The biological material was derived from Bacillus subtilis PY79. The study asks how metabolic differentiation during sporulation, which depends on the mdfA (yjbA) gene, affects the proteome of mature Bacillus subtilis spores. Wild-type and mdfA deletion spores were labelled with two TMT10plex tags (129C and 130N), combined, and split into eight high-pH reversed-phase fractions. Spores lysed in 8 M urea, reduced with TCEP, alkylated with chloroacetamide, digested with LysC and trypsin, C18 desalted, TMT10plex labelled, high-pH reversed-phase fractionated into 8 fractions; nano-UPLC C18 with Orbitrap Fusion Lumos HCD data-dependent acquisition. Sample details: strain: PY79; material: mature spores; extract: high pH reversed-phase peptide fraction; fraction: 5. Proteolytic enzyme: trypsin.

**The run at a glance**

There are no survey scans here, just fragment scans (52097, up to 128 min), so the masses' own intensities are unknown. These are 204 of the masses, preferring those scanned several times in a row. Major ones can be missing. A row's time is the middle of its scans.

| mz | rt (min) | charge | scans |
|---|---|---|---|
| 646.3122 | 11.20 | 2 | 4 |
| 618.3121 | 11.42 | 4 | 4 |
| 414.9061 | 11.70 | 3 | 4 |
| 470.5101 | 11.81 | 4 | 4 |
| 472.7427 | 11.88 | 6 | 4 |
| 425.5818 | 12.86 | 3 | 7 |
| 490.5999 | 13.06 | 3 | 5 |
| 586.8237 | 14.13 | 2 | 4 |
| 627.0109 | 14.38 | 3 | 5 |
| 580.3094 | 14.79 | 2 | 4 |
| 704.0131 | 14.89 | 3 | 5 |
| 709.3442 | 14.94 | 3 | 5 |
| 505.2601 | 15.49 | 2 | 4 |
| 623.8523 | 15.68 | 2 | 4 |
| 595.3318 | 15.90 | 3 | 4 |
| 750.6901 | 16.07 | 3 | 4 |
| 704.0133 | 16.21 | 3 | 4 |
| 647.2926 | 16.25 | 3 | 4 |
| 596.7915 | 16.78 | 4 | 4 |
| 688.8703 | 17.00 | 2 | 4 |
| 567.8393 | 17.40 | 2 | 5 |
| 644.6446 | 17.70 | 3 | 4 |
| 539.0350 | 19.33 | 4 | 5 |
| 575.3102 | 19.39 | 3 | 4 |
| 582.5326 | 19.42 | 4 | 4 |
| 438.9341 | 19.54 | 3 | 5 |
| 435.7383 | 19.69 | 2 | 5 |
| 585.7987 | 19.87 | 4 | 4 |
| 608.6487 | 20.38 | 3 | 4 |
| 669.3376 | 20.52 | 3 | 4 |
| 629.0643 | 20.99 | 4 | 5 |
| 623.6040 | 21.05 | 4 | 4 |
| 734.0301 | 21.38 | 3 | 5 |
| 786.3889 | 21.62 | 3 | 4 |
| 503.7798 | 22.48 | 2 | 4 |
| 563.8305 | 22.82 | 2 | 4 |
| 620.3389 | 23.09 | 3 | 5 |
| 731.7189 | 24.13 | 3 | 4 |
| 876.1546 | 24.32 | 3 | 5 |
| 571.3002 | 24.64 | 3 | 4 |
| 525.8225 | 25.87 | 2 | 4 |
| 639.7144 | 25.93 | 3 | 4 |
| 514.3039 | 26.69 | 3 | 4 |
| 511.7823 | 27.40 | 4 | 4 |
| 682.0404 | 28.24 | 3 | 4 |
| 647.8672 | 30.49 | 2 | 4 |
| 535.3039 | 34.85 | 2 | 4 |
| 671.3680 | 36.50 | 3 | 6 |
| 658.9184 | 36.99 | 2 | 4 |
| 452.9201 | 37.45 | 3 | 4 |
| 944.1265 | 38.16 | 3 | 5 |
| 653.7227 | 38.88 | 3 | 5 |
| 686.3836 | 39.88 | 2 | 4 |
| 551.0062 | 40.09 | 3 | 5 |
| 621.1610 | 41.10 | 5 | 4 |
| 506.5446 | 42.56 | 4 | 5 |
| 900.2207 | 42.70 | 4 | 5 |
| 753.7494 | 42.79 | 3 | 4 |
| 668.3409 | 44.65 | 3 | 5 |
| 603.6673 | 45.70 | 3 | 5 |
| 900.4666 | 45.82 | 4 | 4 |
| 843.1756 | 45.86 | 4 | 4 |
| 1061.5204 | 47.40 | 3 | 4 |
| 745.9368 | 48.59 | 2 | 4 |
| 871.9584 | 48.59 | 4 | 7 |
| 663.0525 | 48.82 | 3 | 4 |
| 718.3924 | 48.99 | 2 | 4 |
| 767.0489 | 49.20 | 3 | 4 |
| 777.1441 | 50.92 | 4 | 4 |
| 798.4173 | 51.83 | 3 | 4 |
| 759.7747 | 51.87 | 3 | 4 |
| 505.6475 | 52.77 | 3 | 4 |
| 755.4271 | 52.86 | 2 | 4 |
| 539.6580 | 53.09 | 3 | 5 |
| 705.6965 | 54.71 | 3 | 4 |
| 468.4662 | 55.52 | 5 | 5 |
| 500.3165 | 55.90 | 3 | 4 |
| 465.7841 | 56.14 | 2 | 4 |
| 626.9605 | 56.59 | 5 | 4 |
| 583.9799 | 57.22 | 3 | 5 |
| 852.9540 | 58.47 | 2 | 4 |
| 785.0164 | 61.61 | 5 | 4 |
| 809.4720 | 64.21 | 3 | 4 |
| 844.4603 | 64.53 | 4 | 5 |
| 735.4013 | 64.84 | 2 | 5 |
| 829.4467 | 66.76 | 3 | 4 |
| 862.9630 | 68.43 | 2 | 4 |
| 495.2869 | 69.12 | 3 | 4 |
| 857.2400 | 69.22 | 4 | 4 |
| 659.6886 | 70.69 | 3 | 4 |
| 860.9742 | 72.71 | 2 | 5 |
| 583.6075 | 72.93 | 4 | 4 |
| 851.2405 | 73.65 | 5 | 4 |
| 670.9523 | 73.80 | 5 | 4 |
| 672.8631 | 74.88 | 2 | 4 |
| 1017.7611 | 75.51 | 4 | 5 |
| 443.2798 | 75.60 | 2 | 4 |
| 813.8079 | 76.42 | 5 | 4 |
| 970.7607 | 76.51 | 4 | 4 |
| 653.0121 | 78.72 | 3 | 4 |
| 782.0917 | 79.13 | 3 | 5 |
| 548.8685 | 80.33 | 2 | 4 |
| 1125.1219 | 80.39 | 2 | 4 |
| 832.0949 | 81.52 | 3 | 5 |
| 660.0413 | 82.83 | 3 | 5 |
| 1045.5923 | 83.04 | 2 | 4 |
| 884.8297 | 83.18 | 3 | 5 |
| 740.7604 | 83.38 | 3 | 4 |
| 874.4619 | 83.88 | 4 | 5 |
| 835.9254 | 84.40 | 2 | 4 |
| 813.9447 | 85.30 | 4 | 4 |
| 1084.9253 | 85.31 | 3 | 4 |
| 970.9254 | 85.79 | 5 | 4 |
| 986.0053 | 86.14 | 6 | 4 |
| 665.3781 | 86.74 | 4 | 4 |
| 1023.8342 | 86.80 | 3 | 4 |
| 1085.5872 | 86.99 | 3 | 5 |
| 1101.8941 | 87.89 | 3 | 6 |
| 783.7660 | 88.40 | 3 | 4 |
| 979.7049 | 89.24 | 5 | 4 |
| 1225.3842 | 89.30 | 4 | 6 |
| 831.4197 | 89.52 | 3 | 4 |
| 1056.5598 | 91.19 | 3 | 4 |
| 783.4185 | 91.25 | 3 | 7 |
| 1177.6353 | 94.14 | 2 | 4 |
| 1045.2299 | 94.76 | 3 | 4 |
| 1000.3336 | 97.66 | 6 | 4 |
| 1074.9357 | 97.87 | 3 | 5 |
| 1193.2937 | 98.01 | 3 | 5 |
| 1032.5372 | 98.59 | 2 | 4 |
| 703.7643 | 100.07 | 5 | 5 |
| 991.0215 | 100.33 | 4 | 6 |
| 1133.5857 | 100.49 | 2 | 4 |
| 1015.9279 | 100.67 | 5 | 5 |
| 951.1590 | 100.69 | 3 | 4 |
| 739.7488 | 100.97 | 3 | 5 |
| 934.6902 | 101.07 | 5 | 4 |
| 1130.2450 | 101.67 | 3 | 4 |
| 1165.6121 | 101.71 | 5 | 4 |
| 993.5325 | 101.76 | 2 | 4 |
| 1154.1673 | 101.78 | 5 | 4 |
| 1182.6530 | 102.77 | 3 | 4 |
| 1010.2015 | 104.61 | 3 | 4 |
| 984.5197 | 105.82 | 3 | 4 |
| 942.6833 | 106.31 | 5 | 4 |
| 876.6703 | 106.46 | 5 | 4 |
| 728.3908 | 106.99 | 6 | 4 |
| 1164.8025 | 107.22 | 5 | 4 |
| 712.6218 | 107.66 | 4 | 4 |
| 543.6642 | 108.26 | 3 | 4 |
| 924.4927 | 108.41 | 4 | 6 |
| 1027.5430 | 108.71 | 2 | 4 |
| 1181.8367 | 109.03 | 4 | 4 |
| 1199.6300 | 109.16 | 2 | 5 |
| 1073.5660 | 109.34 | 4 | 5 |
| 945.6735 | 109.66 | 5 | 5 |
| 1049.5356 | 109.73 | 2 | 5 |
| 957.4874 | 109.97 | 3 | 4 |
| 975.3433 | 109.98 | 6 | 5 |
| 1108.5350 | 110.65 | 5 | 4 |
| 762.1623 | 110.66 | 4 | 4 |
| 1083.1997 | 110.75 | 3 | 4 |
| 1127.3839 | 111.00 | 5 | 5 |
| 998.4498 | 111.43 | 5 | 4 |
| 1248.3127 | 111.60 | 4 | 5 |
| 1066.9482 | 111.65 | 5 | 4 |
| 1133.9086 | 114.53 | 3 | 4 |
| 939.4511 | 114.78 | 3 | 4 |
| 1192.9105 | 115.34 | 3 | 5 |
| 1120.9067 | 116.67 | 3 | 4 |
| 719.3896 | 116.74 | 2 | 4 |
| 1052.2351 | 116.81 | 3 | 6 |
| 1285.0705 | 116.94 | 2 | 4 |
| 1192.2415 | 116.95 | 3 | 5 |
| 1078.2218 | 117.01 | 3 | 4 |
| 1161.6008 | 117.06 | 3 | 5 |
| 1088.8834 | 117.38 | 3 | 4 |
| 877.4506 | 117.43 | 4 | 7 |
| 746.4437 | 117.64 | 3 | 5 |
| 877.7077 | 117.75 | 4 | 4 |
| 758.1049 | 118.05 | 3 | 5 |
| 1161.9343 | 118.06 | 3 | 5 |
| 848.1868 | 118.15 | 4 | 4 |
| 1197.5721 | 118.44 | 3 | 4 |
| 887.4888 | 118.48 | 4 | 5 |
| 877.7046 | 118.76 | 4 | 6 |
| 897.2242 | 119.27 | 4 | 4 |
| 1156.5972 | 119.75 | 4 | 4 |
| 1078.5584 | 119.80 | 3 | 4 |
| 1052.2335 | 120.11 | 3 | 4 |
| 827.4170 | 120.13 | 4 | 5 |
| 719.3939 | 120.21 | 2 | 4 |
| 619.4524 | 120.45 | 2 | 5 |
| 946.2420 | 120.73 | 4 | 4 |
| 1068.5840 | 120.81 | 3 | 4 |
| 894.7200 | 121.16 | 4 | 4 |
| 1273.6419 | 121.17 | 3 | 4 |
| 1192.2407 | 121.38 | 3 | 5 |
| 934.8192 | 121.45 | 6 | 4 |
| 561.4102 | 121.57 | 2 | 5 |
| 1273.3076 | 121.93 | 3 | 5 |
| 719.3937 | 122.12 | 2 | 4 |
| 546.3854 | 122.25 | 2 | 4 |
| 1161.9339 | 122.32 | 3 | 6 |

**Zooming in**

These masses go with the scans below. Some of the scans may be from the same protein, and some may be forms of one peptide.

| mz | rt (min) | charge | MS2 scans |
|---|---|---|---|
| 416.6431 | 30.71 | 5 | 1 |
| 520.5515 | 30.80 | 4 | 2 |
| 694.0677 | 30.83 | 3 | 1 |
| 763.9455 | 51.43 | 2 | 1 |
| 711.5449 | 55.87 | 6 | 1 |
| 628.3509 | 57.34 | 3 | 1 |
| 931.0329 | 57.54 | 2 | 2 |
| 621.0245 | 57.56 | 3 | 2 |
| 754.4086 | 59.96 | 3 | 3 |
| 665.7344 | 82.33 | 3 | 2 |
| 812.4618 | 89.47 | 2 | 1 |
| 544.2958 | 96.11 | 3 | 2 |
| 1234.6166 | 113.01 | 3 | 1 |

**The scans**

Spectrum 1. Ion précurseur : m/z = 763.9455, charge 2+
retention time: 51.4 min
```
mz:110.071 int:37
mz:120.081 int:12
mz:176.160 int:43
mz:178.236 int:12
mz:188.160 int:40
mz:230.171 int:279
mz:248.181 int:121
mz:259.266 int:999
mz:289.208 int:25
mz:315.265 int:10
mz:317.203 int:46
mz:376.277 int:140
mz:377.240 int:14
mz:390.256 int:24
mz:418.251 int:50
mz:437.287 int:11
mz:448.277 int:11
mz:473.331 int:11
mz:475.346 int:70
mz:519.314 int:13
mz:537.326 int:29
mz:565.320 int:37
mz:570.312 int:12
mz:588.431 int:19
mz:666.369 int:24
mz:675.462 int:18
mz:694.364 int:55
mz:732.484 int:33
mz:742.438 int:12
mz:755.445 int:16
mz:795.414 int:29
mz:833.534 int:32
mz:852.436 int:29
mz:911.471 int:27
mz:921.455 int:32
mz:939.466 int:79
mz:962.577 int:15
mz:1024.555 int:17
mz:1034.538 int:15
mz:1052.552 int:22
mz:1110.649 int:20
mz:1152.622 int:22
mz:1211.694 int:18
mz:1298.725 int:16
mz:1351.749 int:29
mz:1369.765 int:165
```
Putative peptide: (tmt)-STFETGSIVK(tmt) (prob. 0.99)
From: Kinase-associated lipoprotein B (kapB, Q08429)
Peak assignments: 376.28 = y1, 475.35 = y2, 588.43 = y3, 675.46 = y4, 732.48 = y5, 833.53 = y6, 962.58 = y7, 317.20 = b1, 418.25 = b2, 565.32 = b3, 694.36 = b4, 795.41 = b5, 852.44 = b6, 939.47 = b7, 1052.55 = b8, 921.46 = b7-H2O, 1034.54 = b8-H2O, 289.21 = a1, 390.26 = a2, 537.33 = a3, 666.37 = a4, 911.47 = a7, 1024.56 = a8, 120.08 = immonium F, 230.17 = intact tag

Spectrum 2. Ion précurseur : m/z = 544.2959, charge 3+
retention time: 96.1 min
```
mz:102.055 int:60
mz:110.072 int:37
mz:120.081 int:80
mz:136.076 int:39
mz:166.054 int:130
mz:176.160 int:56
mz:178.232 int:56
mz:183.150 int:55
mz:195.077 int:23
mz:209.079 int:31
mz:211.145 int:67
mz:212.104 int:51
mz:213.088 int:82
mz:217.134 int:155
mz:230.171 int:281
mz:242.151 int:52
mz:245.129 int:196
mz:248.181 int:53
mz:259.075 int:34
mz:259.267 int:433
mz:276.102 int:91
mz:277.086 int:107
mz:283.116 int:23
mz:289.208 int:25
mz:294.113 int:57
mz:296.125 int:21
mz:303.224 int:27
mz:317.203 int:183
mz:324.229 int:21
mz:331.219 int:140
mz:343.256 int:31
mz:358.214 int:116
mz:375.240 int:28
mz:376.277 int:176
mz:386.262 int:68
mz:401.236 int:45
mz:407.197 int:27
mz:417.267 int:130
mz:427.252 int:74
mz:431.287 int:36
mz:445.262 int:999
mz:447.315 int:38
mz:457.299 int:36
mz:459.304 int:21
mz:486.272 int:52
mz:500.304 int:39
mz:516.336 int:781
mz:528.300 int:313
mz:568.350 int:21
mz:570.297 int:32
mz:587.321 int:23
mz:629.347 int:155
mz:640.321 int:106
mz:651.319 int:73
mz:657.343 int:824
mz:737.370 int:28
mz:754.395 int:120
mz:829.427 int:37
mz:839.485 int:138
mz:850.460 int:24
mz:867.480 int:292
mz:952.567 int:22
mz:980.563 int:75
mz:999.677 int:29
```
Putative peptide: (tmt)-SPNEPLLPFLQM(ox) (prob. 0.99)
From: Putative sporulation hydrolase CotR (cotR, O06996)
Peak assignments: 166.05 = y1, 294.11 = y2, 407.20 = y3, 651.32 = y5, 317.20 = b1, 528.30 = b3, 657.34 = b4, 754.40 = b5, 867.48 = b6, 980.56 = b7, 276.10 = y2-H2O, 277.09 = y2-NH3, 587.32 = y5-CH4SO, 640.32 = b4-NH3, 737.37 = b5-NH3, 850.46 = b6-NH3, 289.21 = a1, 386.26 = a2, 500.30 = a3, 629.35 = a4, 839.49 = a6, 952.57 = a7, 324.23 = internal PLL, 358.21 = internal LPF, 486.27 = internal PFLQ, 568.35 = internal PLLPF, 102.06 = immonium E, 120.08 = immonium F, 230.17 = intact tag

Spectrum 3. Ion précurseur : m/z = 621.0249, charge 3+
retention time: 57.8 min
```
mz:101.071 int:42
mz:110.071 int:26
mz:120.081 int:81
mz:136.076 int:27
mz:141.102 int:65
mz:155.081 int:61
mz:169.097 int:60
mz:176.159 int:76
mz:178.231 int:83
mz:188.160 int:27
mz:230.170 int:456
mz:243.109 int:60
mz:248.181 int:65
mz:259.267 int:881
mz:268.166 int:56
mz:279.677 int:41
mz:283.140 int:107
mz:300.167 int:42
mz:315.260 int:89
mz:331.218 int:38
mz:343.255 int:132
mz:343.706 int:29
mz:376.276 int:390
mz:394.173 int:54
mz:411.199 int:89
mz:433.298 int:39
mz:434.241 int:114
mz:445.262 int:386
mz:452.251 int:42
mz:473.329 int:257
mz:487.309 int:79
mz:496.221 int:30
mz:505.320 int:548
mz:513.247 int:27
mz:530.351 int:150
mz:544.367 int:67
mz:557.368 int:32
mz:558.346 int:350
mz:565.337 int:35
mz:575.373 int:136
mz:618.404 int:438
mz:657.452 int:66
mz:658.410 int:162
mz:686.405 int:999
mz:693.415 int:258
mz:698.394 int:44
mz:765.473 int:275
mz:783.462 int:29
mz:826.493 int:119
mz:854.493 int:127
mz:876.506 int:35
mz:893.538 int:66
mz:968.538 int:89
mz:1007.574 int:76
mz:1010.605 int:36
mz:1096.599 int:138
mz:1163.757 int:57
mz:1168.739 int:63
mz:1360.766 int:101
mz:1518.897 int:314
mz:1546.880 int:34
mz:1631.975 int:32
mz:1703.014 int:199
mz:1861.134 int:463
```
Putative peptide: (tmt)-TNLQPANQFIEK(tmt) (prob. 0.99)
From: Putative sporulation hydrolase CotR (cotR, O06996)
Peak assignments: 376.28 = y1, 505.32 = y2, 618.40 = y3, 765.47 = y4, 893.54 = y5, 1007.57 = y6, 331.22 = b1, 445.26 = b2, 558.35 = b3, 686.41 = b4, 783.46 = b5, 854.49 = b6, 968.54 = b7, 1096.60 = b8, 487.31 = y2-H2O, 876.51 = y5-NH3, 530.35 = a3, 658.41 = a4, 141.10 = internal PA-CO, 169.10 = internal PA, 243.11 = internal NQ, 283.14 = internal PAN, 411.20 = internal QPAN, 101.07 = immonium Q, 120.08 = immonium F, 230.17 = intact tag
Probably co-isolated: (tmt)-LPEELK(tmt)PYGK(tmt) (3+), giving 433.30 = y2, 693.42 = y4, 698.39 = b4, 1163.76 = y6, 1168.74 = b6, 1518.90 = y9

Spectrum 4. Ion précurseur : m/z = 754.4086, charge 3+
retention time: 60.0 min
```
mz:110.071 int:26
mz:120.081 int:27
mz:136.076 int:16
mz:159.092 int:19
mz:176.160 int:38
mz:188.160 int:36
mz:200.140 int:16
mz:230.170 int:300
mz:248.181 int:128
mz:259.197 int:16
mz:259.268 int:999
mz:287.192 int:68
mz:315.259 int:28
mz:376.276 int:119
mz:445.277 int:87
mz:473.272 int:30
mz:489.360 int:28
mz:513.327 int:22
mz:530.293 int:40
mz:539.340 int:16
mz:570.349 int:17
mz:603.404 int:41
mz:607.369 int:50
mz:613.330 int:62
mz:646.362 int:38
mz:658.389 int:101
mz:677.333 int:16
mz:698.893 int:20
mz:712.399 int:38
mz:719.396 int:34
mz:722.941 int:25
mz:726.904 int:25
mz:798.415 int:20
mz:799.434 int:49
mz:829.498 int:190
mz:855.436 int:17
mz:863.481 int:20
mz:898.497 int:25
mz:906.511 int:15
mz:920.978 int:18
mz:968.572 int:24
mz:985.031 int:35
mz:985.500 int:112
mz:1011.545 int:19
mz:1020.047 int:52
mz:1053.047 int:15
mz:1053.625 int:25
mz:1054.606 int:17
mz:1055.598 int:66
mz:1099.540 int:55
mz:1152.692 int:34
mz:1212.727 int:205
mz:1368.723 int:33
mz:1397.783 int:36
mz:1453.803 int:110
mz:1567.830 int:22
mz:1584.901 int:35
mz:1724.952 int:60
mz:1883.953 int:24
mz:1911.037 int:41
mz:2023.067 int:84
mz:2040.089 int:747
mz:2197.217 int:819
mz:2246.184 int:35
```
Putative peptide: (tmt)-GWGM(ox)VSADNIRPENLK(tmt) (prob. 0.99)
From: Putative sporulation hydrolase CotR (cotR, O06996)
Peak assignments: 376.28 = y1, 489.36 = y2, 603.40 = y3, 829.50 = y5, 1212.73 = y8, 1584.90 = y12, 287.19 = b1, 473.27 = b2, 530.29 = b3, 677.33 = b4, 968.57 = y6-NH3, 1724.95 = y14-CH4SO, 1911.04 = y15-CH4SO, 613.33 = b4-CH4SO, 712.40 = b5-CH4SO, 799.43 = b6-CH4SO, 985.50 = b8-CH4SO, 1099.54 = b9-CH4SO, 1368.72 = b11-CH4SO, 259.20 = a1, 445.28 = a2, 159.09 = immonium W, 230.17 = intact tag

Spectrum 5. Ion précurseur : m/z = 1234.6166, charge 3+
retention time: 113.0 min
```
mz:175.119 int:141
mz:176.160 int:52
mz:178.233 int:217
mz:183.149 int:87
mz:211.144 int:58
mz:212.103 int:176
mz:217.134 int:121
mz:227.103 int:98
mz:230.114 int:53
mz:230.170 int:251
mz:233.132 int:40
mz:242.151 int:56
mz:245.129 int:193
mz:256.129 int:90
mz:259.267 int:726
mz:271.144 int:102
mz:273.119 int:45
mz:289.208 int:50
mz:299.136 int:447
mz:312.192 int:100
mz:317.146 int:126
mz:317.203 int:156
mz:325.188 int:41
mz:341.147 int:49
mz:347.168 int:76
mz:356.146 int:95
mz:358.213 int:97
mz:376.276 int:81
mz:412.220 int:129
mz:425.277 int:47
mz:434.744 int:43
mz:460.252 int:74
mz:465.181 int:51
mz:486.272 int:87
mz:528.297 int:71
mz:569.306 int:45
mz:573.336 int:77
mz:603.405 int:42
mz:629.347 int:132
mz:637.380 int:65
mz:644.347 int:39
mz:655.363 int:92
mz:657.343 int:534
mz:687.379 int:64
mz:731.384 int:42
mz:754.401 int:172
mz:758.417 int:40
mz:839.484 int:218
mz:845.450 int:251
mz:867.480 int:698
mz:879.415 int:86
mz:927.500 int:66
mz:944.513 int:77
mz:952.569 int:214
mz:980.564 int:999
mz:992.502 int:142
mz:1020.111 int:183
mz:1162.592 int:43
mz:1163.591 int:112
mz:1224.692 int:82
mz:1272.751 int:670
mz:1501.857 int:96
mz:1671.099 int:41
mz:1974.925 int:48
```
Putative peptide: (tmt)-SPNEPLLPFLQM(ox)IAGGN(deam)GYYESMVSANLLGDR as its M+2 isotope (prob. 0.75); or (tmt)-SPNEPLLPFLQM(ox)IAGGNGYYESMVSANLLGDR as its M+3 isotope (prob. 0.10)
Either deamidation, or the instrument picked a heavier isotope.
From: Putative sporulation hydrolase CotR (cotR, O06996)
Peak assignments for the first candidate: 175.12 = y1, 347.17 = y3, 460.25 = y4, 573.34 = y5, 687.38 = y6, 758.42 = y7, 845.45 = y8, 944.51 = y9, 1162.59 = y11, 317.20 = b1, 528.30 = b3, 657.34 = b4, 754.40 = b5, 867.48 = b6, 980.56 = b7, 1224.69 = b9, 273.12 = y2-NH3, 927.50 = y9-NH3, 289.21 = a1, 629.35 = a4, 839.48 = a6, 952.57 = a7, 242.15 = internal IAG, 341.15 = internal PNE, 358.21 = internal LPF, 486.27 = internal PFLQ, 230.17 = intact tag, 1163.59 = y11 iso1

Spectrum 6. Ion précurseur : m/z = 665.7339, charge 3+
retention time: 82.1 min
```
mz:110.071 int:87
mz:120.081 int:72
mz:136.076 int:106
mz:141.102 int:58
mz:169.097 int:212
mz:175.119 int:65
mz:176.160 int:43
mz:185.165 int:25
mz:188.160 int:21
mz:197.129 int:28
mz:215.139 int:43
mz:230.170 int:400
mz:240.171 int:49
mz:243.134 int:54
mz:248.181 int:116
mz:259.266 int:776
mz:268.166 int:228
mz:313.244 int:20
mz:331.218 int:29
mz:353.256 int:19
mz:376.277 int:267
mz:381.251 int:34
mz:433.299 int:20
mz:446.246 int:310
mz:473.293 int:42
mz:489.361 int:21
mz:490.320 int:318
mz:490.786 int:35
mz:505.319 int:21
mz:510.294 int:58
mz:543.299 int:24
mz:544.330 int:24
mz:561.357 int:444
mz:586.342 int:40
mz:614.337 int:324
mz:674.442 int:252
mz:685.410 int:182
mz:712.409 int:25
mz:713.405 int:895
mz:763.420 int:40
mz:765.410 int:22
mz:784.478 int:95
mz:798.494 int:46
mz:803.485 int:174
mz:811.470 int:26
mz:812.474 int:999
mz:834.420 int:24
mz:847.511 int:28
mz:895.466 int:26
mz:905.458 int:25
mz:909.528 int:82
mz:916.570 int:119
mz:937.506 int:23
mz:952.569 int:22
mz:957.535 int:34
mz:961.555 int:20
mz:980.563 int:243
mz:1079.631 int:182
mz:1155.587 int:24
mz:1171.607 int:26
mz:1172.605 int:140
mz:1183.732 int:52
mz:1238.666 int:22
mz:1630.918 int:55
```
Putative peptide: (tmt)-TDPAVVPAVIEIANK(tmt) (prob. 0.99)
From: Putative sporulation hydrolase CotR (cotR, O06996)
Peak assignments: 376.28 = y1, 490.32 = y2, 561.36 = y3, 674.44 = y4, 803.49 = y5, 916.57 = y6, 1183.73 = y9, 331.22 = b1, 446.25 = b2, 543.30 = b3, 614.34 = b4, 713.41 = b5, 812.47 = b6, 909.53 = b7, 980.56 = b8, 1079.63 = b9, 473.29 = y2-NH3, 544.33 = y3-NH3, 586.34 = a4, 685.41 = a5, 784.48 = a6, 952.57 = a8, 141.10 = internal PA-CO, 169.10 = internal PA, 197.13 = internal VP, 215.14 = internal IE-CO, 243.13 = internal IE, 268.17 = internal PAV, 381.25 = internal PAVI, 510.29 = internal PAVIE, 230.17 = intact tag

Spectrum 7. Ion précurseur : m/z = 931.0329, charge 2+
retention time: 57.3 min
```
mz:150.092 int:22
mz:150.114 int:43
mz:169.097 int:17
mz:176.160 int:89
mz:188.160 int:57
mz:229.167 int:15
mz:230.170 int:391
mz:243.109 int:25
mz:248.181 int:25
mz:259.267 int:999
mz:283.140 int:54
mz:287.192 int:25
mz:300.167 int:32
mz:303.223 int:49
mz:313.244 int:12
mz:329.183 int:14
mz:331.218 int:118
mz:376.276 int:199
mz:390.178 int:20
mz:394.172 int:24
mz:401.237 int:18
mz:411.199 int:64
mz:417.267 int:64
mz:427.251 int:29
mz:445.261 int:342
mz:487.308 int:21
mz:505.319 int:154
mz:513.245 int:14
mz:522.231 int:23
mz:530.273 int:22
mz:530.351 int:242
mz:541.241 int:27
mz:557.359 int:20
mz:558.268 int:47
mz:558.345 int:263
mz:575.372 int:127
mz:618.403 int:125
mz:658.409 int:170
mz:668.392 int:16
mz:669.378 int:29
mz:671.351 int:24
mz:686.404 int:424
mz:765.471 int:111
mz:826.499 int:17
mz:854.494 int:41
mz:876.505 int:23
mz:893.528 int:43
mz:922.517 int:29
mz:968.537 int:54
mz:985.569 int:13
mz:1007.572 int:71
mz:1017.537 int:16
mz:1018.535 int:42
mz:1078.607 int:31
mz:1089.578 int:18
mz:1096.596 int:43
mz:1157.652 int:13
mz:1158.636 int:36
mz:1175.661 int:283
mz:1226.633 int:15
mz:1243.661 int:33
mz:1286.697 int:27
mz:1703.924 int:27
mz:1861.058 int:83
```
The same neutral mass as scan 3, in a different charge state. The peaks in common include that scan's b7, b8, y1, y2, y3, y4, y5 and y6.
Putative peptide: (tmt)-TNLQPANQFIEK(tmt) (prob. 0.99)
From: Putative sporulation hydrolase CotR (cotR, O06996)
Peak assignments: 376.28 = y1, 505.32 = y2, 618.40 = y3, 765.47 = y4, 893.53 = y5, 1007.57 = y6, 1078.61 = y7, 1175.66 = y8, 331.22 = b1, 445.26 = b2, 558.35 = b3, 686.40 = b4, 854.49 = b6, 968.54 = b7, 1096.60 = b8, 1243.66 = b9, 487.31 = y2-H2O, 876.51 = y5-NH3, 1157.65 = y8-H2O, 1158.64 = y8-NH3, 1286.70 = y9-NH3, 427.25 = b2-H2O, 668.39 = b4-H2O, 669.38 = b4-NH3, 1226.63 = b9-NH3, 303.22 = a1, 417.27 = a2, 530.35 = a3, 658.41 = a4, 826.50 = a6, 922.52 = precursor-NH3++, 1861.06 = precursor, 169.10 = internal PA, 243.11 = internal NQ, 283.14 = internal PAN, 390.18 = internal NQF, 411.20 = internal QPAN, 558.27 = internal PANQF, 671.35 = internal PANQFI, 230.17 = intact tag

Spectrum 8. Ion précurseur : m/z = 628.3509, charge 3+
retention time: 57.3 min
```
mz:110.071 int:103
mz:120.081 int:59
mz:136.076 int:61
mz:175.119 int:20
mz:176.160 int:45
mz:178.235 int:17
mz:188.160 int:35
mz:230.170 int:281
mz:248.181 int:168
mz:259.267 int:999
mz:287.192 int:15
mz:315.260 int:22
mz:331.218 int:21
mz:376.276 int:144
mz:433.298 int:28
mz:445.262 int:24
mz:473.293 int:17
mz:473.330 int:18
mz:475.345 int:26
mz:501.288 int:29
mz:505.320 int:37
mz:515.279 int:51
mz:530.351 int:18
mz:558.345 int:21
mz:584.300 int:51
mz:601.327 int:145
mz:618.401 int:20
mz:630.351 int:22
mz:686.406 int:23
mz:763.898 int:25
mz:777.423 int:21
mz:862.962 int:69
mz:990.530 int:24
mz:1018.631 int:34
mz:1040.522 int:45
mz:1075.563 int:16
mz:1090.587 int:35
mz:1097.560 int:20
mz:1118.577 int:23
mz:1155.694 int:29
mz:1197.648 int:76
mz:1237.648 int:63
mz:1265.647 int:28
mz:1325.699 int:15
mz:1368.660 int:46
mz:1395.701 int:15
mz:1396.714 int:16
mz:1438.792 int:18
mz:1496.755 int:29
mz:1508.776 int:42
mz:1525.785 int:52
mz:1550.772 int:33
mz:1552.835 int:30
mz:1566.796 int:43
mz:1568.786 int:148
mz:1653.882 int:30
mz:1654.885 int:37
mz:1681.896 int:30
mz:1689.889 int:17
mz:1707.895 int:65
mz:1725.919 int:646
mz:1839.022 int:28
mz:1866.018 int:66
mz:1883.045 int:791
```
Putative peptide: not identified

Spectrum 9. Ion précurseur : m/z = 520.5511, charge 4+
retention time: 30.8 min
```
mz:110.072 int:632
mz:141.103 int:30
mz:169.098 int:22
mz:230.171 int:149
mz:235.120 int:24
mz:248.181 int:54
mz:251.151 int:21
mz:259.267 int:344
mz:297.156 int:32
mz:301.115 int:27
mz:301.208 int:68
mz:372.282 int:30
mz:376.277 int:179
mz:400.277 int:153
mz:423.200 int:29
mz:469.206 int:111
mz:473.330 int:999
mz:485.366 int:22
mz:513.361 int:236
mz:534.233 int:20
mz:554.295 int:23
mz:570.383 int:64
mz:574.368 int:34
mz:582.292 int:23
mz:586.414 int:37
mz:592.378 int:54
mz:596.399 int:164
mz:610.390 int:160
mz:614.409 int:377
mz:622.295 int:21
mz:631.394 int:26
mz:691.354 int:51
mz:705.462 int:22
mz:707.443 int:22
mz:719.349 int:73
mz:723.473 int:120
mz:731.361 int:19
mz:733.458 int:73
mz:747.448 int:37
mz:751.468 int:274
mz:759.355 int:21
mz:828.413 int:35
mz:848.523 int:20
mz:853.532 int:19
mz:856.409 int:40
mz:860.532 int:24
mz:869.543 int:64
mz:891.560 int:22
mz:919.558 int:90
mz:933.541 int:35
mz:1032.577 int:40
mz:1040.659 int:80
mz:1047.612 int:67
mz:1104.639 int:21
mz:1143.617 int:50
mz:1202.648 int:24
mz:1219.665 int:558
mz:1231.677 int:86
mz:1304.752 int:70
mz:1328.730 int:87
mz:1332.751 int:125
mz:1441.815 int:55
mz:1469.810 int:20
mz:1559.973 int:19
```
Putative peptide: (tmt)-AVLTHPAQGDLHHPK(tmt) (prob. 0.99)
From: Kinase-associated lipoprotein B (kapB, Q08429)
Peak assignments: 376.28 = y1, 473.33 = y2, 610.39 = y3, 747.45 = y4, 860.53 = y5, 1032.58 = y7, 1231.68 = y9, 1328.73 = y10, 301.21 = b1, 400.28 = b2, 513.36 = b3, 614.41 = b4, 751.47 = b5, 848.52 = b6, 919.56 = b7, 1047.61 = b8, 1104.64 = b9, 1219.67 = b10, 1332.75 = b11, 1469.81 = b12, 592.38 = y3-H2O, 1143.62 = y8-NH3, 596.40 = b4-H2O, 733.46 = b5-H2O, 1202.65 = b10-NH3, 372.28 = a2, 485.37 = a3, 586.41 = a4, 723.47 = a5, 891.56 = a7, 1304.75 = a11, 1441.82 = a12, 141.10 = internal PA-CO, 169.10 = internal PA, 235.12 = internal HP, 251.15 = internal LH, 297.16 = internal PAQ, 301.12 = internal QGD, 423.20 = internal GDLH, 469.21 = internal PAQGD, 582.29 = internal PAQGDL, 110.07 = immonium H, 230.17 = intact tag

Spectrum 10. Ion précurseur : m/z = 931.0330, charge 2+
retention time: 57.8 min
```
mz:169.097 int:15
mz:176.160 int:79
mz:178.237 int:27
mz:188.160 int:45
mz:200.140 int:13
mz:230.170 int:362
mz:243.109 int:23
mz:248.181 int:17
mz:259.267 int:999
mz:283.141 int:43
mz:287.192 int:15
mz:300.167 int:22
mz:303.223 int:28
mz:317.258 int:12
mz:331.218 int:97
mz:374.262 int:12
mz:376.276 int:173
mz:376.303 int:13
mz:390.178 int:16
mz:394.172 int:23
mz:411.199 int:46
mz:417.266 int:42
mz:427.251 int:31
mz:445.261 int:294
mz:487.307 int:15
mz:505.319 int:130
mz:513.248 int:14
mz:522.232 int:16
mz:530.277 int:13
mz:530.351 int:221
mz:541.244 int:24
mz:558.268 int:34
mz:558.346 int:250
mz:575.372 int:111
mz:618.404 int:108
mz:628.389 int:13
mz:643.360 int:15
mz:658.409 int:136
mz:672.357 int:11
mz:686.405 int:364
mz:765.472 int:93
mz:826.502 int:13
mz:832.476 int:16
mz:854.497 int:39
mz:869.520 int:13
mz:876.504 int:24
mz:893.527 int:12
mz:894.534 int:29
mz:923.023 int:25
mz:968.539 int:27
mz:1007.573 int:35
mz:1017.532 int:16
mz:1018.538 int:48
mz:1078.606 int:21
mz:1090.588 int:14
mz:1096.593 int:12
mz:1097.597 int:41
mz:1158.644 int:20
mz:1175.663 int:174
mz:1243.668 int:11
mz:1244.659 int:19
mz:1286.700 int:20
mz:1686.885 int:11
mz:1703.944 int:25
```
Same precursor as scan 7. Shared peaks include that scan's y1, y2, y3, y4, y5, y6, y7 and y8.
Putative peptide: (tmt)-TNLQPANQFIEK(tmt) (prob. 0.99)
From: Putative sporulation hydrolase CotR (cotR, O06996)
Peak assignments: 376.28 = y1, 505.32 = y2, 618.40 = y3, 765.47 = y4, 893.53 = y5, 1007.57 = y6, 1078.61 = y7, 1175.66 = y8, 331.22 = b1, 445.26 = b2, 558.35 = b3, 686.41 = b4, 854.50 = b6, 968.54 = b7, 1096.59 = b8, 1243.67 = b9, 487.31 = y2-H2O, 876.50 = y5-NH3, 1158.64 = y8-NH3, 1286.70 = y9-NH3, 643.36 = y9-H2O++, 427.25 = b2-H2O, 303.22 = a1, 417.27 = a2, 530.35 = a3, 658.41 = a4, 826.50 = a6, 169.10 = internal PA, 243.11 = internal NQ, 283.14 = internal PAN, 390.18 = internal NQF, 411.20 = internal QPAN, 558.27 = internal PANQF, 230.17 = intact tag

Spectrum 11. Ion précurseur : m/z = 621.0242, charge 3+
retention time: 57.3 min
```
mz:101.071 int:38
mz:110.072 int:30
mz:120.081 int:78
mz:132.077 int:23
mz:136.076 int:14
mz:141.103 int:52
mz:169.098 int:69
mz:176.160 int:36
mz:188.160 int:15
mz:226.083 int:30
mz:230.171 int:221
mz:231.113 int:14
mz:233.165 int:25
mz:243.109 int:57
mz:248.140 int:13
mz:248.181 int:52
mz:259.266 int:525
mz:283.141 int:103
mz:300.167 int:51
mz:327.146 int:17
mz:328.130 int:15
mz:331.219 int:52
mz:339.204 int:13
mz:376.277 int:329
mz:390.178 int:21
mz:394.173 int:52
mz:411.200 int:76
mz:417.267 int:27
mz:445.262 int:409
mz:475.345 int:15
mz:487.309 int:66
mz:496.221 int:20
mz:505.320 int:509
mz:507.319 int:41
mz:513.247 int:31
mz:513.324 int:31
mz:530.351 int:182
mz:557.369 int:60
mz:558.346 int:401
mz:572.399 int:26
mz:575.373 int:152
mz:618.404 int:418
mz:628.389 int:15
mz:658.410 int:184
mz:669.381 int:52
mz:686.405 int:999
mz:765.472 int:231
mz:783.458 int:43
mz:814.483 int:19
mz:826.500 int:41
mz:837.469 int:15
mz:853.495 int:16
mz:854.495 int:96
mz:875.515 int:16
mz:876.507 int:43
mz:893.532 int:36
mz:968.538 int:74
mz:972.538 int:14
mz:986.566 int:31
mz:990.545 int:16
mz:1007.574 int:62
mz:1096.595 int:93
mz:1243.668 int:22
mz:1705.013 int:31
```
Same neutral mass as scan 7, at another charge and at about the same time. Recurring here: that scan's b8, b9, y1, y2, y3, y4, y5 and y6.
Putative peptide: (tmt)-TNLQPANQFIEK(tmt) (prob. 0.99)
From: Putative sporulation hydrolase CotR (cotR, O06996)
Peak assignments: 376.28 = y1, 505.32 = y2, 618.40 = y3, 765.47 = y4, 893.53 = y5, 1007.57 = y6, 331.22 = b1, 445.26 = b2, 558.35 = b3, 686.41 = b4, 783.46 = b5, 854.50 = b6, 968.54 = b7, 1096.60 = b8, 1243.67 = b9, 487.31 = y2-H2O, 875.52 = y5-H2O, 876.51 = y5-NH3, 990.55 = y6-NH3, 669.38 = b4-NH3, 837.47 = b6-NH3, 417.27 = a2, 530.35 = a3, 658.41 = a4, 826.50 = a6, 141.10 = internal PA-CO, 169.10 = internal PA, 243.11 = internal NQ, 283.14 = internal PAN, 339.20 = internal LQP, 390.18 = internal NQF, 411.20 = internal QPAN, 101.07 = immonium Q, 120.08 = immonium F, 230.17 = intact tag

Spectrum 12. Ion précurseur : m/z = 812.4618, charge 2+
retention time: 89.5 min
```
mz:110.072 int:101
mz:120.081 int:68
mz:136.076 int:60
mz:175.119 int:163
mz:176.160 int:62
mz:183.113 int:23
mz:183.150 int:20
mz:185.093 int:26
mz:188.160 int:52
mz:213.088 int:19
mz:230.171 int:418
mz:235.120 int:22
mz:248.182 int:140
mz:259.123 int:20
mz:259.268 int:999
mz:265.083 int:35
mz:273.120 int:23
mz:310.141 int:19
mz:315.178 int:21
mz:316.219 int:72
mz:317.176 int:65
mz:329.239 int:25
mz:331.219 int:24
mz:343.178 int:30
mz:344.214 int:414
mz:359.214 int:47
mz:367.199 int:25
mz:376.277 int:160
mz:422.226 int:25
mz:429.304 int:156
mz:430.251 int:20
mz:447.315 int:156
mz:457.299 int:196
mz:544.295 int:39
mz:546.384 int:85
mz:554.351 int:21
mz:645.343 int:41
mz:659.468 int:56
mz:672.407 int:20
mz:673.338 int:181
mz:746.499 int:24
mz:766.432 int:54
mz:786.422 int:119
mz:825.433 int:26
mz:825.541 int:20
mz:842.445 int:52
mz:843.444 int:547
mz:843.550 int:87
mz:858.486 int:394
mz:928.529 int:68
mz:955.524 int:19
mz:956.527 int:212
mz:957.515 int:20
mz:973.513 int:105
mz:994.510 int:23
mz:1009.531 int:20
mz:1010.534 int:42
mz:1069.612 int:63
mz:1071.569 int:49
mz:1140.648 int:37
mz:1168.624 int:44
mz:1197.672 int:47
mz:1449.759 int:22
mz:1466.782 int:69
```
Putative peptide: (tmt)-NLPPN(deam)WGVLLDR (prob. 0.99)
From: Putative sporulation hydrolase CotR (cotR, O06996)
Peak assignments: 175.12 = y1, 672.41 = y6, 858.49 = y7, 973.51 = y8, 344.21 = b1, 457.30 = b2, 554.35 = b3, 766.43 = b5, 1009.53 = b7, 273.12 = y2-NH3, 316.22 = a1, 429.30 = a2, 310.14 = internal PPN(deam), 343.18 = internal WGV, 230.17 = intact tag

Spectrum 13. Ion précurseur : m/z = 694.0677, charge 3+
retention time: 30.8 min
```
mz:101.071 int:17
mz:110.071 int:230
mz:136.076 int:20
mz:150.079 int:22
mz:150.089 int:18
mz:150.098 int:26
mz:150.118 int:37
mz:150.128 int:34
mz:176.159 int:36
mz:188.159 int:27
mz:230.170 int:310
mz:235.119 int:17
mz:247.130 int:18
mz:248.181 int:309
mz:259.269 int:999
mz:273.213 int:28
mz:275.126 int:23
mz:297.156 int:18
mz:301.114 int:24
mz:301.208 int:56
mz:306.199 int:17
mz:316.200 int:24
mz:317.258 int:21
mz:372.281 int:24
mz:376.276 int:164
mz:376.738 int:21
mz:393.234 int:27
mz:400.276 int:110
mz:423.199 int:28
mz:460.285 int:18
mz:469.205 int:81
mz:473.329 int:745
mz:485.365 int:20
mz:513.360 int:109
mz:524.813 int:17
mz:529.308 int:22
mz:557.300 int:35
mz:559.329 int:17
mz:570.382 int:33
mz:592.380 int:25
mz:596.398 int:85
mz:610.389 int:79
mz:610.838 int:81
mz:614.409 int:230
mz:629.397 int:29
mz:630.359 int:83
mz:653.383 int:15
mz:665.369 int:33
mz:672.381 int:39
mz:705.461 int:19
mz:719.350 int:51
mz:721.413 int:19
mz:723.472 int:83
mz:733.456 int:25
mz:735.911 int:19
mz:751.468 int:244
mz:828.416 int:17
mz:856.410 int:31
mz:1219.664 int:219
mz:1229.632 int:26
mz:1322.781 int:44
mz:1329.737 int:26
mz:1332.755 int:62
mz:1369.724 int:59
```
Putative peptide: (tmt)-AVLTHPAQGDLHHPK(tmt) as its M+1 isotope (prob. 0.99)
From: Kinase-associated lipoprotein B (kapB, Q08429)
Peak assignments: 376.28 = y1, 473.33 = y2, 610.39 = y3, 301.21 = b1, 400.28 = b2, 513.36 = b3, 614.41 = b4, 751.47 = b5, 460.29 = b7++, 1219.66 = b10, 1332.76 = b11, 592.38 = y3-H2O, 596.40 = b4-H2O, 733.46 = b5-H2O, 273.21 = a1, 372.28 = a2, 485.37 = a3, 723.47 = a5, 235.12 = internal HP, 247.13 = internal HH-CO, 275.13 = internal HH, 297.16 = internal PAQ, 301.11 = internal QGD, 423.20 = internal GDLH, 469.21 = internal PAQGD, 101.07 = immonium Q, 110.07 = immonium H, 230.17 = intact tag

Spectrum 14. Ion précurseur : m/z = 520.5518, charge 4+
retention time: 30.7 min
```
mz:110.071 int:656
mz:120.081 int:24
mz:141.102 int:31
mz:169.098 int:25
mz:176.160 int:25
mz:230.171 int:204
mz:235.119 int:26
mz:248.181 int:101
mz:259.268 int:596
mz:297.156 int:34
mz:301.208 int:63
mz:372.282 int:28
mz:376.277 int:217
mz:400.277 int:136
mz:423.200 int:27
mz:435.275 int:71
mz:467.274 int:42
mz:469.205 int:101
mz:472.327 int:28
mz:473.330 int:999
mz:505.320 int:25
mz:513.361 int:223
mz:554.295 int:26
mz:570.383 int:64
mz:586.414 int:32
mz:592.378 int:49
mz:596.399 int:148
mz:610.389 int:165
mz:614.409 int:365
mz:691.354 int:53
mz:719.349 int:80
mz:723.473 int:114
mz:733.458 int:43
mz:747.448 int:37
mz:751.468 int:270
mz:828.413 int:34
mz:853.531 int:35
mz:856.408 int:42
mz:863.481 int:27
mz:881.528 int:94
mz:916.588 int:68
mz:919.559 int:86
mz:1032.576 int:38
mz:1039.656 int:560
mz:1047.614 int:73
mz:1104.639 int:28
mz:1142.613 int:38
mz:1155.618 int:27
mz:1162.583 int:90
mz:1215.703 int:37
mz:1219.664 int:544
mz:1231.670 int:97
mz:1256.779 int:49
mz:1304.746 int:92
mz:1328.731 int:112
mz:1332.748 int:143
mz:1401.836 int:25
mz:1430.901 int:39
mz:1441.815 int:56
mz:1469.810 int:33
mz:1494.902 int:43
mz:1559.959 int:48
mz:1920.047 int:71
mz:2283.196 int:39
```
Same precursor as scan 9 and at about the same time. Recurring here: that scan's b12, y1, y2, y3, y4, y7, y9 and y10.
Putative peptide: (tmt)-AVLTHPAQGDLHHPK(tmt) (prob. 0.99)
From: Kinase-associated lipoprotein B (kapB, Q08429)
Peak assignments: 376.28 = y1, 473.33 = y2, 610.39 = y3, 747.45 = y4, 1032.58 = y7, 1231.67 = y9, 1328.73 = y10, 301.21 = b1, 400.28 = b2, 513.36 = b3, 614.41 = b4, 751.47 = b5, 919.56 = b7, 1047.61 = b8, 1104.64 = b9, 1219.66 = b10, 1332.75 = b11, 1469.81 = b12, 592.38 = y3-H2O, 596.40 = b4-H2O, 733.46 = b5-H2O, 372.28 = a2, 586.41 = a4, 723.47 = a5, 1441.82 = a12, 141.10 = internal PA-CO, 169.10 = internal PA, 235.12 = internal HP, 297.16 = internal PAQ, 423.20 = internal GDLH, 469.21 = internal PAQGD, 110.07 = immonium H, 230.17 = intact tag

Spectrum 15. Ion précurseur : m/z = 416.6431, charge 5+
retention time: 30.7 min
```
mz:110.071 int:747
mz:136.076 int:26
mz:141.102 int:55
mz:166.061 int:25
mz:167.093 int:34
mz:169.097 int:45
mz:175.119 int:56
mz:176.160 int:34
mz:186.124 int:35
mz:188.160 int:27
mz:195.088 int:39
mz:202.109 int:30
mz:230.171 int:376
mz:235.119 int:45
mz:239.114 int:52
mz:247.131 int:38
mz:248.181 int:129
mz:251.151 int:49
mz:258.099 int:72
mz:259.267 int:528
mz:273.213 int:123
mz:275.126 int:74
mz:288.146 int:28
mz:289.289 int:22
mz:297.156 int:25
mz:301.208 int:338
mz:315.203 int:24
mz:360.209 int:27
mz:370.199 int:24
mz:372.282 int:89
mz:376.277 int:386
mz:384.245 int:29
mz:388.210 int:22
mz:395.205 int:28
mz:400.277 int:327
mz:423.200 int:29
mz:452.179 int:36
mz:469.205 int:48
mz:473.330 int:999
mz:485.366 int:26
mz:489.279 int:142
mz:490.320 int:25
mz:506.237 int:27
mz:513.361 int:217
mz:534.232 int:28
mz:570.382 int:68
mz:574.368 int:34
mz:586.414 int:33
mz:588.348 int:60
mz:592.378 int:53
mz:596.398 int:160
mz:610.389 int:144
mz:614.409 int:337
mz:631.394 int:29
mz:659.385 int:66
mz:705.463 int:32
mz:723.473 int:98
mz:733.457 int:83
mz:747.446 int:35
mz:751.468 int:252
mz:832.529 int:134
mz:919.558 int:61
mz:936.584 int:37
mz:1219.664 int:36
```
Same neutral mass as scan 14, in a different charge state and at about the same time. The peaks in common include that scan's b4, b5, b7, b10, y1, y2, y3 and y4.
Putative peptide: (tmt)-AVLTHPAQGDLHHPK(tmt) (prob. 0.99)
From: Kinase-associated lipoprotein B (kapB, Q08429)
Peak assignments: 376.28 = y1, 473.33 = y2, 610.39 = y3, 747.45 = y4, 301.21 = b1, 400.28 = b2, 513.36 = b3, 614.41 = b4, 751.47 = b5, 919.56 = b7, 1219.66 = b10, 592.38 = y3-H2O, 596.40 = b4-H2O, 733.46 = b5-H2O, 273.21 = a1, 372.28 = a2, 485.37 = a3, 586.41 = a4, 723.47 = a5, 141.10 = internal PA-CO, 169.10 = internal PA, 235.12 = internal HP, 239.11 = internal TH, 247.13 = internal HH-CO, 251.15 = internal LH, 275.13 = internal HH, 297.16 = internal PAQ, 388.21 = internal LHH, 423.20 = internal GDLH, 469.21 = internal PAQGD, 110.07 = immonium H, 230.17 = intact tag

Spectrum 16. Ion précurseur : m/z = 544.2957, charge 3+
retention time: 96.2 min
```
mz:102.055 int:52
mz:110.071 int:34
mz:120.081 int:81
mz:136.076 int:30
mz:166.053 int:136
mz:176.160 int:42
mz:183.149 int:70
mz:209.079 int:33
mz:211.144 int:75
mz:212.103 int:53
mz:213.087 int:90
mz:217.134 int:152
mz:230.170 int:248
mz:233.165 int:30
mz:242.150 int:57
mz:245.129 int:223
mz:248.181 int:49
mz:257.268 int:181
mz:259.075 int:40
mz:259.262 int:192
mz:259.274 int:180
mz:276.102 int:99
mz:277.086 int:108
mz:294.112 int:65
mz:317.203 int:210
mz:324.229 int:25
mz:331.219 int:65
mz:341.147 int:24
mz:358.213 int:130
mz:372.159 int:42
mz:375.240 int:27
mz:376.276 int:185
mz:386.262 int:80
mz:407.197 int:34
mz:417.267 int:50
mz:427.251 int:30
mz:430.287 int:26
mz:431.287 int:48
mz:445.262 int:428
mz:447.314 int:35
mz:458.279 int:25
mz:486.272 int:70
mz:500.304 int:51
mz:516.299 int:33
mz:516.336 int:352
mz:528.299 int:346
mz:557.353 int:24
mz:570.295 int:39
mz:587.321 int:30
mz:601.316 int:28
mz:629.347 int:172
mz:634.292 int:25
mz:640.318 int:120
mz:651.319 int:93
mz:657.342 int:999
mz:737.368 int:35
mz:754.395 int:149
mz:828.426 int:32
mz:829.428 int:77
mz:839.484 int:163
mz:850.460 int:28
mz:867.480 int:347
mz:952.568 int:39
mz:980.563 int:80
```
Same precursor as scan 2 and at about the same time. Shared peaks include scan 2's b4, b5, b6, b7, y1, y2, y3 and y5.
Putative peptide: (tmt)-SPNEPLLPFLQM(ox) (prob. 0.99)
From: Putative sporulation hydrolase CotR (cotR, O06996)
Peak assignments: 166.05 = y1, 294.11 = y2, 407.20 = y3, 651.32 = y5, 317.20 = b1, 528.30 = b3, 657.34 = b4, 754.40 = b5, 867.48 = b6, 980.56 = b7, 276.10 = y2-H2O, 277.09 = y2-NH3, 587.32 = y5-CH4SO, 634.29 = y5-NH3, 640.32 = b4-NH3, 737.37 = b5-NH3, 850.46 = b6-NH3, 386.26 = a2, 500.30 = a3, 629.35 = a4, 839.48 = a6, 952.57 = a7, 183.15 = internal PL-CO, 211.14 = internal PL, 212.10 = internal PN, 217.13 = internal PF-CO, 242.15 = internal LQ, 245.13 = internal PF, 324.23 = internal PLL, 341.15 = internal PNE, 358.21 = internal LPF, 486.27 = internal PFLQ, 102.06 = immonium E, 120.08 = immonium F, 230.17 = intact tag

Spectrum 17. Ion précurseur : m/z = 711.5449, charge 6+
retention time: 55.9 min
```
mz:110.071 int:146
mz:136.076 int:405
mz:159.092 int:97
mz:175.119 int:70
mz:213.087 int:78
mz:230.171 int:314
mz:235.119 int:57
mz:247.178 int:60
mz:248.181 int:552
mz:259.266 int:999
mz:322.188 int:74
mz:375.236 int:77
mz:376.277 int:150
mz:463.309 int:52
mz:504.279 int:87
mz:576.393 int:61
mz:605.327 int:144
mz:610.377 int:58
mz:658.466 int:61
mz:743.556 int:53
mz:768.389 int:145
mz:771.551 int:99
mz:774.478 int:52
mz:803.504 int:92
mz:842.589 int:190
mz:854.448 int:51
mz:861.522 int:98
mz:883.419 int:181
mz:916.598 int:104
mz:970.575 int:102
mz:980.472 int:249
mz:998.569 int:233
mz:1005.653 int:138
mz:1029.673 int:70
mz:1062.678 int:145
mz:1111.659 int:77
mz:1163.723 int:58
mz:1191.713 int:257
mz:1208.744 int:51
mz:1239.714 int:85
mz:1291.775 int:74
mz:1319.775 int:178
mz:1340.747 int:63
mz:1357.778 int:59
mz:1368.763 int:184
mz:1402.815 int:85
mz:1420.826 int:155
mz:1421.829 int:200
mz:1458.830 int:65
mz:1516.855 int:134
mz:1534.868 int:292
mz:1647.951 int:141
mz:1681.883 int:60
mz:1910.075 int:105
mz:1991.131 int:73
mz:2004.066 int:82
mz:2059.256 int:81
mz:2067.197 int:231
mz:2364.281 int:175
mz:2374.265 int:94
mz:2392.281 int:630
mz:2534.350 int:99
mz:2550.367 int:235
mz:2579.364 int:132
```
Putative peptide: (tmt)-K(tmt)ALAYGEQTNIPHHM(ox)VK(tmt)PYDGEVPDYTESLR as its M+2 isotope (prob. 0.95)
From: Kinase-associated lipoprotein B (kapB, Q08429)
Peak assignments: 175.12 = y1, 375.24 = y3, 504.28 = y4, 605.33 = y5, 768.39 = y6, 883.42 = y7, 980.47 = y8, 658.47 = b2, 771.55 = b3, 842.59 = b4, 1005.65 = b5, 1062.68 = b6, 1191.71 = b7, 1319.78 = b8, 1420.83 = b9, 1534.87 = b10, 1647.95 = b11, 1402.82 = b9-H2O, 1516.86 = b10-H2O, 743.56 = a3, 1163.72 = a7, 1291.78 = a8, 110.07 = immonium H, 136.08 = immonium Y, 230.17 = intact tag, 1421.83 = b9 iso1

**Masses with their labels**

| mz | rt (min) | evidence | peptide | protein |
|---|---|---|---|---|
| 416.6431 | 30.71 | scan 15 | (tmt)-AVLTHPAQGDLHHPK(tmt) | kapB |
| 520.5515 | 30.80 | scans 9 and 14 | (tmt)-AVLTHPAQGDLHHPK(tmt) | kapB |
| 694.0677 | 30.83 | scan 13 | (tmt)-AVLTHPAQGDLHHPK(tmt) as its M+1 isotope | kapB |
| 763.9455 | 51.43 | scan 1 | (tmt)-STFETGSIVK(tmt) | kapB |
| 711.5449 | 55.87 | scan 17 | (tmt)-K(tmt)ALAYGEQTNIPHHM(ox)VK(tmt)PYDGEVPDYTESLR as its M+2 isotope | kapB |
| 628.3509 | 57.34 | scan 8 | unknown | - |
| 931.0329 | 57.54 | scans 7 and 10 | (tmt)-TNLQPANQFIEK(tmt) | cotR |
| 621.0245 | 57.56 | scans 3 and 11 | (tmt)-TNLQPANQFIEK(tmt) | cotR |
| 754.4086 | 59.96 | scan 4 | (tmt)-GWGM(ox)VSADNIRPENLK(tmt) | cotR |
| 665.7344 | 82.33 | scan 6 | (tmt)-TDPAVVPAVIEIANK(tmt) | cotR |
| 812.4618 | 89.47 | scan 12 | (tmt)-NLPPN(deam)WGVLLDR | cotR |
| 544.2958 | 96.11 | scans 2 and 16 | (tmt)-SPNEPLLPFLQM(ox) | cotR |
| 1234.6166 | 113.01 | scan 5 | (tmt)-SPNEPLLPFLQM(ox)IAGGN(deam)GYYESMVSANLLGDR as its M+2 isotope (uncertain) | cotR |

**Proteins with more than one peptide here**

- Scans 1, 9, 13, 14, 15 and 17: 3 peptides of Kinase-associated lipoprotein B (kapB, Q08429). These scans cover residues 2-11, 37-51 and 62-92 of its 128 residues.
- Scans 2, 3, 4, 5, 6, 7, 10, 11, 12 and 16: 6 peptides of Putative sporulation hydrolase CotR (cotR, O06996). These scans cover residues 216-275 and 289-315 of its 320 residues.